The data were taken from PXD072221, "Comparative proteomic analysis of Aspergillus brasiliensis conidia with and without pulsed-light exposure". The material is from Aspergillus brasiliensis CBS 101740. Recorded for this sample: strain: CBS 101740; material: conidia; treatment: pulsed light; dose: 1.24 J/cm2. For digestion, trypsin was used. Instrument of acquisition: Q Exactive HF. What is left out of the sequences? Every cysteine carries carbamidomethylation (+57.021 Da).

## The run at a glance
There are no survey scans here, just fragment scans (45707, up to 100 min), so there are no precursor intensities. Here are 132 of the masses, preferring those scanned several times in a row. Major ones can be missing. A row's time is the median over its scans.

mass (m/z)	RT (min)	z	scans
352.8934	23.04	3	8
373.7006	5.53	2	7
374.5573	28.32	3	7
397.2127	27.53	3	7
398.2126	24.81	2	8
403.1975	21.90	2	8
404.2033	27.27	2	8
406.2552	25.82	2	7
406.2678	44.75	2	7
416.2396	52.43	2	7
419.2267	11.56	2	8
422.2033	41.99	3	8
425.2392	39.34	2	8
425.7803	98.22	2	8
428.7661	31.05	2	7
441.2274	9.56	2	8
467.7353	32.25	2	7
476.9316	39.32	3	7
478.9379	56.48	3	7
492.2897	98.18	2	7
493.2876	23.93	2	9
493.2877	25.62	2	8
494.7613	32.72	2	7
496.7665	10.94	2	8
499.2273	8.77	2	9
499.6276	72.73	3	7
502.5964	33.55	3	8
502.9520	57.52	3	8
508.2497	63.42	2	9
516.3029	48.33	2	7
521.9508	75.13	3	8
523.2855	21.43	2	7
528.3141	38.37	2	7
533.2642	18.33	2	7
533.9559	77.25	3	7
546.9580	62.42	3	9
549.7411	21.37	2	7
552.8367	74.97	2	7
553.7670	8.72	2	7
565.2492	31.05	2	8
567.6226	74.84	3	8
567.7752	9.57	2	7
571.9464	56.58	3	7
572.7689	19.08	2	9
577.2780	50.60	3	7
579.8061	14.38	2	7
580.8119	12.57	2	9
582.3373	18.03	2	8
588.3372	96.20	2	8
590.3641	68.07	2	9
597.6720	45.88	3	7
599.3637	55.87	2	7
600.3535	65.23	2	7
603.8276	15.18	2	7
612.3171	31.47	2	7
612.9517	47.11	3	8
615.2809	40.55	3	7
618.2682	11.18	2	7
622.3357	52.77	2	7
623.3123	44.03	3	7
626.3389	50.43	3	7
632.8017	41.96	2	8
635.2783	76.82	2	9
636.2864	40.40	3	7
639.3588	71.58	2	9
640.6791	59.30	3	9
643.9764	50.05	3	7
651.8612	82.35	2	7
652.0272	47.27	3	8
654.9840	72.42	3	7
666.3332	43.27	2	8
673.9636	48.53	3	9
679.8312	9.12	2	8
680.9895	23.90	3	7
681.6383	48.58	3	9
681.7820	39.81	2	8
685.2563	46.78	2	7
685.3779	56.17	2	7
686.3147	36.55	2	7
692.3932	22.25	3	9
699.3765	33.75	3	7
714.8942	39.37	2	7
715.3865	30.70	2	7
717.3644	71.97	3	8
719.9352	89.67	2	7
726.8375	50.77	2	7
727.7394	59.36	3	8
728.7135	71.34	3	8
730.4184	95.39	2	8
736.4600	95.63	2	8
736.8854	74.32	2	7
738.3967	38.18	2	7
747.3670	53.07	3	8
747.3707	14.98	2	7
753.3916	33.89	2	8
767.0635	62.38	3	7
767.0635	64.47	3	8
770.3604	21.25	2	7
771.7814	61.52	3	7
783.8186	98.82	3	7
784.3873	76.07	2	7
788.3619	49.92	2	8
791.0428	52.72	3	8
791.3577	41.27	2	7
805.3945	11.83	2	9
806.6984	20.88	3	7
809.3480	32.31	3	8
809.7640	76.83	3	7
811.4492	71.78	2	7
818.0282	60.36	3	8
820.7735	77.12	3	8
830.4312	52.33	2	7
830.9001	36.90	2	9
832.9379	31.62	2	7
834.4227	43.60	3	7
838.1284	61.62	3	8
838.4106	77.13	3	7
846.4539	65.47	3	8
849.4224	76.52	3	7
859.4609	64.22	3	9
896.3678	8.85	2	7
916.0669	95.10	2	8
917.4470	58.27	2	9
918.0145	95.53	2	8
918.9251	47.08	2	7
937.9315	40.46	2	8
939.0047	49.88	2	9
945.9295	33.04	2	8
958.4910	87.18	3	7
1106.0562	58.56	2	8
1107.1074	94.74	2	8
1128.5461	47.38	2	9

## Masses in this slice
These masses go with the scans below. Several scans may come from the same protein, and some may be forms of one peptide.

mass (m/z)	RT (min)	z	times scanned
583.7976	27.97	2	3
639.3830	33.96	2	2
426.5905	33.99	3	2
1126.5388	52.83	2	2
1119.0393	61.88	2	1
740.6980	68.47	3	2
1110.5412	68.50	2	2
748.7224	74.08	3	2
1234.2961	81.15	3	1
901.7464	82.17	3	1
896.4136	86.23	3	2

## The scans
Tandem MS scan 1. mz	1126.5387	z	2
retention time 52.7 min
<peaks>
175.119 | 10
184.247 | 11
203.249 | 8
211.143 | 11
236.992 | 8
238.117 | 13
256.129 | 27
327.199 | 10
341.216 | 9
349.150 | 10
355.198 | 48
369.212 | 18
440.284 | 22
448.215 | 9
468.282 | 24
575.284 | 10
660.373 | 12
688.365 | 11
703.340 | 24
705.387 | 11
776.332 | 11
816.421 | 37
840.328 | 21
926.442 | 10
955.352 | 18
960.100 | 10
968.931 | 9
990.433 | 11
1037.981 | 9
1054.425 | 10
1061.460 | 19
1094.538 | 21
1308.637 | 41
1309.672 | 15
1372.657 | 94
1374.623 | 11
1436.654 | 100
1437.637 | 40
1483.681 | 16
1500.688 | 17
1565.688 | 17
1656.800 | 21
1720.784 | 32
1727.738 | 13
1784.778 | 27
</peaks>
Suggested sequence: IPSAVGYQPTLAVDM(ox)GGM(ox)QER (confidence 0.90)
Ion assignments: [(1436.654, "y13"), (1372.657, "y13-CH4SO"), (355.198, "int(PSAV)"), (816.421, "b8"), (1720.784, "y16-CH4SO"), (1784.778, "y16"), (256.129, "int(PSA)"), (468.282, "b5"), (440.284, "a5"), (1094.538, "p-CH4SO^2"), (840.328, "y7"), (1656.800, "b17-NH3"), (1061.460, "y10-CH4SO"), (955.352, "y8"), (369.212, "b4"), (238.117, "int(PSA-H2O)"), (660.373, "a7"), (211.143, "b2"), (688.365, "b7"), (990.433, "y9-CH4SO"), (776.332, "y7-CH4SO"), (1054.425, "y9"), (349.150, "int(GYQ)"), (175.119, "y1"), (575.284, "int(PSAVGY)"), (448.215, "int(VGYQ)"), (968.931, "y18-H2O^2"), (341.216, "a4")]

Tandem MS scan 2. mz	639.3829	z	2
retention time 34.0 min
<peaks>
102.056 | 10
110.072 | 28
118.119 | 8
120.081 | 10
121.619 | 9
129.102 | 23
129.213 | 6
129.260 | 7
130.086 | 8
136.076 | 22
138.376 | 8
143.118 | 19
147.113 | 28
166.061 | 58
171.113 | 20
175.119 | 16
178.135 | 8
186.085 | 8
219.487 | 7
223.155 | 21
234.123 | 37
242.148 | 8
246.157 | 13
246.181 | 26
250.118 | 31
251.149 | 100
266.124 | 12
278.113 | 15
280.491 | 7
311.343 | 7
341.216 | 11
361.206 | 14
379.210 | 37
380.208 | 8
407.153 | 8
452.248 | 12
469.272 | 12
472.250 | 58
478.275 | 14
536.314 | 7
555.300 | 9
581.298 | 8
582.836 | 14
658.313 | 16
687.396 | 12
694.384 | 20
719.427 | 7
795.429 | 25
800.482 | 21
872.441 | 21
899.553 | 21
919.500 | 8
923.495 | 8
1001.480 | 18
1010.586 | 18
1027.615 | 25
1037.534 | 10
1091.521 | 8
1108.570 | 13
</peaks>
Suggested sequence: IHQVIGAVVDVK (confidence 0.99)
Ion assignments: [(251.149, "b2"), (379.210, "b3"), (110.072, "immonium H"), (147.113, "y1"), (246.181, "y2"), (1027.615, "y10"), (129.102, "y1-H2O"), (223.155, "a2"), (899.553, "y9"), (800.482, "y8"), (1010.586, "y10-NH3"), (582.836, "y11^2"), (361.206, "y3"), (478.275, "b4"), (687.396, "y7"), (341.216, "int(QVI)"), (130.086, "y1-NH3"), (242.148, "int(IGA)"), (719.427, "b7")]

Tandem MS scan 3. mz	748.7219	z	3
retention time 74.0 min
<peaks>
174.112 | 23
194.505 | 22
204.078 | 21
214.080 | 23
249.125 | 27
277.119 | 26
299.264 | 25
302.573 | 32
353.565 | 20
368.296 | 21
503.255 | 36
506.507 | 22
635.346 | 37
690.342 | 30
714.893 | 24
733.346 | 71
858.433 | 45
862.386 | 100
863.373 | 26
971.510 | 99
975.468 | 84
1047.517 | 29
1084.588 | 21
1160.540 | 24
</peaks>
Suggested sequence: FEGDKLPAILNAIETENGGQK (confidence 0.90)
Ion assignments: [(862.386, "y8"), (971.510, "b9"), (975.468, "y9"), (733.346, "y7"), (858.433, "b8"), (635.346, "b12^2"), (503.255, "y5"), (690.342, "b6"), (249.125, "a2"), (277.119, "b2"), (1160.540, "y11"), (1084.588, "b10")]

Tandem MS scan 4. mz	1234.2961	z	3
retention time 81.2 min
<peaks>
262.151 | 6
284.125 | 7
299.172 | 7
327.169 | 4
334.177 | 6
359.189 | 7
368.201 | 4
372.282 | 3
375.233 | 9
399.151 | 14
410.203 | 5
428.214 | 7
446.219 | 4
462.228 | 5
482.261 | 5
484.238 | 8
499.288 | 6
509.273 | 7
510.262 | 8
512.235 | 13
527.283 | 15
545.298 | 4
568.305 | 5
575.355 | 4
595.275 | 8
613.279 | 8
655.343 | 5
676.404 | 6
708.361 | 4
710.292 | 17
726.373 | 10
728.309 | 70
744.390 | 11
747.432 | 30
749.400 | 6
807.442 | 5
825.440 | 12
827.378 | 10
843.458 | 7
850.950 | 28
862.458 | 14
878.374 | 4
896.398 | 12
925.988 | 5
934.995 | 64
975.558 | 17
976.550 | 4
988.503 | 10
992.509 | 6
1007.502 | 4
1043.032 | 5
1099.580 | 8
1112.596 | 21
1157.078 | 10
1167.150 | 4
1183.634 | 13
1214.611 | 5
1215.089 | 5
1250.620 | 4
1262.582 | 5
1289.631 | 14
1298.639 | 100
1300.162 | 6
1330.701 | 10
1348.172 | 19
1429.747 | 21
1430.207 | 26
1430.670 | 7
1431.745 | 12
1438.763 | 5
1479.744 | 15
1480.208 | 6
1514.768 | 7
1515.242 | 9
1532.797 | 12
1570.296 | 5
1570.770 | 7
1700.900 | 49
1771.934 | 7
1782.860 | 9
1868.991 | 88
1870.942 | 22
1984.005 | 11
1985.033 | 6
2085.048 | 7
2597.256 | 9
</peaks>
Suggested sequence: GSITSVQAVYVPADDLTDPAPATTFAHLDATTVLSR (confidence 0.99)
Ion assignments: [(1298.639, "y25^2"), (1868.991, "y18"), (934.995, "y18^2"), (1700.900, "y16"), (747.432, "y7"), (850.950, "y16^2"), (1112.596, "y10"), (1348.172, "y26^2"), (975.558, "y9"), (527.283, "b6-H2O"), (399.151, "int(PADD)"), (1289.631, "y25-H2O^2"), (862.458, "y8"), (512.235, "int(PADDL)"), (1183.634, "y11"), (1431.745, "y13"), (825.440, "b9-H2O"), (1532.797, "y14"), (1984.005, "y19"), (744.390, "b8"), (1330.701, "y12"), (726.373, "b8-H2O"), (1157.078, "y22^2"), (988.503, "b10-H2O"), (375.233, "y3"), (613.279, "int(PADDLT)"), (1099.580, "y21^2"), (284.125, "int(PAD)"), (1514.768, "y29^2"), (359.189, "b4"), (299.172, "int(VQA)"), (843.458, "b9"), (1771.934, "y17"), (2085.048, "y20"), (428.214, "b5-H2O"), (676.404, "y6"), (334.177, "int(AVY)"), (262.151, "y2"), (992.509, "y19^2"), (1570.296, "y30-NH3^2"), (655.343, "b7-H2O"), (1043.032, "y20^2"), (1214.611, "y23^2"), (925.988, "y18-H2O^2"), (545.298, "b6"), (446.219, "b5"), (575.355, "y5")]

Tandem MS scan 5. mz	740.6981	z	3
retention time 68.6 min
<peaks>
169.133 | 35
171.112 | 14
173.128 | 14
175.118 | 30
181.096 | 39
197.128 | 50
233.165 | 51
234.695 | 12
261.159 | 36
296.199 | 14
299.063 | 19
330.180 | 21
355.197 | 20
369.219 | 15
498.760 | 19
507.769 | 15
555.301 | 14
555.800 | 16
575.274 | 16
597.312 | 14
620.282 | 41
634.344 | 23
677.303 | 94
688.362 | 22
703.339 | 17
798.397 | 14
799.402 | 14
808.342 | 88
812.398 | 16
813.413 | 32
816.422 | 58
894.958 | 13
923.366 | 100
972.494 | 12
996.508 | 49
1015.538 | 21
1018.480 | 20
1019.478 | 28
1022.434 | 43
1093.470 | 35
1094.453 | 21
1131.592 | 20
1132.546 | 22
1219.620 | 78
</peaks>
Relative to scan 1, the neutral mass is about 31.99 Da lighter. The peaks in common include scan 1's b7, b8 and y1. Shifted by that mass: scan 1's y7 to 808.342, y8 to 923.366, y9 to 1022.434.
Suggested sequence: IPSAVGYQPTLAVDMGGMQER (confidence 0.99)
Ion assignments: [(923.366, "y8"), (677.303, "y6"), (808.342, "y7"), (816.422, "b8"), (996.508, "b10-H2O"), (1022.434, "y9"), (620.282, "y5"), (1093.470, "y10"), (175.118, "y1"), (688.362, "b7"), (355.197, "int(PSAV)"), (799.402, "b8-NH3"), (171.112, "int(AV)")]

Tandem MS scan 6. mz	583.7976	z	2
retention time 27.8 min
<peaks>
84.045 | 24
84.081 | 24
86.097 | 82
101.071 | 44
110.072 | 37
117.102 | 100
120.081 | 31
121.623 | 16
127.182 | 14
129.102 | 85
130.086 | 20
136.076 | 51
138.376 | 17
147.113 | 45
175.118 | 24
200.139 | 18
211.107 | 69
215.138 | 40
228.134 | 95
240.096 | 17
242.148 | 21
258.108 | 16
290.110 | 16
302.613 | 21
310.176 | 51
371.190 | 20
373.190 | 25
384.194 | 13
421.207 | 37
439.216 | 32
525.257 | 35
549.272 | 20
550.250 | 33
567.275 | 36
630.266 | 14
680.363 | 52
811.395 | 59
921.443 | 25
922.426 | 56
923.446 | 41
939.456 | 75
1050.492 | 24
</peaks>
Suggested sequence: VQQMLQEYK (confidence 0.99)
Ion assignments: [(228.134, "b2"), (129.102, "y1-H2O"), (86.097, "immonium L/I"), (939.456, "y7"), (211.107, "b2-NH3"), (811.395, "y6"), (922.426, "y7-NH3"), (680.363, "y5"), (310.176, "y2"), (136.076, "immonium Y"), (147.113, "y1"), (101.071, "immonium Q"), (421.207, "y3-H2O"), (567.275, "y4"), (525.257, "y8-H2O^2"), (550.250, "y4-NH3"), (439.216, "y3"), (373.190, "int(QML)"), (921.443, "y7-H2O"), (1050.492, "y8-NH3"), (84.045, "immonium E-H2O"), (84.081, "immonium K-NH3"), (242.148, "int(LQ)"), (549.272, "y4-H2O"), (371.190, "int(LQE)"), (130.086, "y1-NH3"), (200.139, "a2"), (240.096, "int(QE-H2O)"), (258.108, "int(QE)")]

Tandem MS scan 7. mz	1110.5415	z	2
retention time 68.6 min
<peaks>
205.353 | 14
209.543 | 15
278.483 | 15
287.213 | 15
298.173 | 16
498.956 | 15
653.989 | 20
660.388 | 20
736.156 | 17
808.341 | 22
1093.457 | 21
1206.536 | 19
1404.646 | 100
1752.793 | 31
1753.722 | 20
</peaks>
Relative to scan 1, this peptide measures about 31.99 Da lighter. Moved by the same mass: that scan's y7 to 808.341, y13 to 1404.646, y16 to 1752.793.
Suggested sequence: IPSAVGYQPTLAVDMGGMQER (confidence 0.90)
Ion assignments: [(1404.646, "y13"), (1752.793, "y16"), (808.341, "y7"), (1093.457, "y10"), (1206.536, "y11"), (298.173, "b3")]

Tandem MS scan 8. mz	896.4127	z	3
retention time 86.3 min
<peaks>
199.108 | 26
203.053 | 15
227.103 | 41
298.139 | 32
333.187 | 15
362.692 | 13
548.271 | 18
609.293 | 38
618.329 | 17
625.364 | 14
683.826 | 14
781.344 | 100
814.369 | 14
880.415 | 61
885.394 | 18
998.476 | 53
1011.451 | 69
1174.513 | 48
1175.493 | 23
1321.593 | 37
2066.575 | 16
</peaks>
Suggested sequence: AIINGEGDDLPEAAFYMVGDFESAR (confidence 0.90)
Ion assignments: [(781.344, "y7"), (1011.451, "y9"), (880.415, "y8"), (998.476, "b10"), (1174.513, "y10"), (227.103, "int(PE)"), (609.293, "y5"), (1321.593, "y11"), (298.139, "int(PEA)"), (199.108, "int(PE-CO)"), (885.394, "b9"), (333.187, "y3")]

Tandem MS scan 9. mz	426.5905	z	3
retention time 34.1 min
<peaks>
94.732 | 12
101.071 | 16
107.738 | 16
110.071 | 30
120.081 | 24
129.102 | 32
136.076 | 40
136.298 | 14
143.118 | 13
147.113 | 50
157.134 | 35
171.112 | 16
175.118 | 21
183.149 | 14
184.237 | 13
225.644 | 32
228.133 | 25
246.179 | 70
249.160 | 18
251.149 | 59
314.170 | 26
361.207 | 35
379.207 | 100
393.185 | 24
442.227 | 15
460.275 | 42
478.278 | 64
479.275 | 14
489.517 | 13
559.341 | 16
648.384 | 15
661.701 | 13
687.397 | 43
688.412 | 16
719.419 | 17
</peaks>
The same neutral mass as scan 2, at another charge and at about the same time. Shared peaks include that scan's b2, b3, b4, b7, y1, y2, y3 and y7.
Suggested sequence: IHQVIGAVVDVK (confidence 0.99)
Ion assignments: [(379.207, "b3"), (246.179, "y2"), (478.278, "b4"), (251.149, "b2"), (147.113, "y1"), (687.397, "y7"), (460.275, "y4"), (361.207, "y3"), (129.102, "y1-H2O"), (110.071, "immonium H"), (314.170, "int(VVD)"), (228.133, "int(QV)"), (719.419, "b7"), (101.071, "immonium Q"), (171.112, "int(IG)"), (559.341, "y5"), (648.384, "b6"), (143.118, "int(IG-CO)")]

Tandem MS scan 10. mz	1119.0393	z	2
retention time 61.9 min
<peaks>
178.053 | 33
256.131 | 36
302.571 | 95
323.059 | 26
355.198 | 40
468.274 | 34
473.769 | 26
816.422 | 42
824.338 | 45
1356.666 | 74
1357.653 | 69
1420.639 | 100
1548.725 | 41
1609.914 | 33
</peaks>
Suggested sequence: IPSAVGYQPTLAVDM(ox)GGMQER as its M+1 isotope (confidence 0.30); else IPSAVGYQPTLAVDMGGM(ox)QER as its M+1 isotope (confidence 0.30)
These differ only in where the modification sits.
Ion assignments (top candidate): [(1420.639, "y13"), (824.338, "y7"), (816.422, "b8"), (1548.725, "y14"), (355.198, "int(PSAV)"), (468.274, "b5")]

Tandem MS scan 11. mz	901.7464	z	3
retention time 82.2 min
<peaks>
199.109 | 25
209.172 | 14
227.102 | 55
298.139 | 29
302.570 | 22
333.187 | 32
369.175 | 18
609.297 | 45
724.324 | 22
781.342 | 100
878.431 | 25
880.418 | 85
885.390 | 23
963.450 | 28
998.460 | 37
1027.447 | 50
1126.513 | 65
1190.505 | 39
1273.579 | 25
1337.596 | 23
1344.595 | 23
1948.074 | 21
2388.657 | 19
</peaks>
Compared with scan 8, this peptide measures about 16.00 Da heavier. The peaks in common include scan 8's b9, b10, y3, y5, y7 and y8. Shifted by that mass: that scan's y9 to 1027.447, y10 to 1190.505, y11 to 1337.596.
Suggested sequence: AIINGEGDDLPEAAFYM(ox)VGDFESAR (confidence 0.90)
Ion assignments: [(781.342, "y7"), (880.418, "y8"), (1126.513, "y10-CH4SO"), (227.102, "int(PE)"), (1027.447, "y9"), (609.297, "y5"), (1190.505, "y10"), (998.460, "b10"), (333.187, "y3"), (298.139, "int(PEA)"), (963.450, "y9-CH4SO"), (1273.579, "y11-CH4SO"), (199.109, "int(PE-CO)"), (885.390, "b9"), (1337.596, "y11"), (724.324, "y6"), (369.175, "int(PEAA)")]

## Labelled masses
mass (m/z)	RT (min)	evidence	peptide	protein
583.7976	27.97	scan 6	VQQMLQEYK	ATP synthase subunit beta (A0A1L9UZR1)
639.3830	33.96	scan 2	IHQVIGAVVDVK	ATP synthase subunit beta (A0A1L9UZR1)
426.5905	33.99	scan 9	IHQVIGAVVDVK	ATP synthase subunit beta (A0A1L9UZR1)
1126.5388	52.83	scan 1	IPSAVGYQPTLAVDM(ox)GGM(ox)QER	ATP synthase subunit beta (A0A1L9UZR1)
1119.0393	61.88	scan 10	IPSAVGYQPTLAVDM(ox)GGMQER as its M+1 isotope (only a guess)	ATP synthase subunit beta (A0A1L9UZR1), if the peptide is right
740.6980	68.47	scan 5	IPSAVGYQPTLAVDMGGMQER	ATP synthase subunit beta (A0A1L9UZR1)
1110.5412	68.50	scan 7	IPSAVGYQPTLAVDMGGMQER	ATP synthase subunit beta (A0A1L9UZR1)
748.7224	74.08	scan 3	FEGDKLPAILNAIETENGGQK	ATP synthase subunit beta (A0A1L9UZR1)
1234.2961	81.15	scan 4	GSITSVQAVYVPADDLTDPAPATTFAHLDATTVLSR	ATP synthase subunit beta (A0A1L9UZR1)
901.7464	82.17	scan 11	AIINGEGDDLPEAAFYM(ox)VGDFESAR	ATP synthase subunit beta (A0A1L9UZR1)
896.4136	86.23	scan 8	AIINGEGDDLPEAAFYMVGDFESAR	ATP synthase subunit beta (A0A1L9UZR1)

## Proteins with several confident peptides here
- Scans 1, 2, 3, 4, 5, 6, 7, 8, 9 and 11: 6 peptides of ATP synthase subunit beta (ASPBRDRAFT_228390, A0A1L9UZR1). These scans cover residues 50-82, 312-332, 339-374, 411-419 and 480-504 of its 518 residues. Scan 10 may belong here too.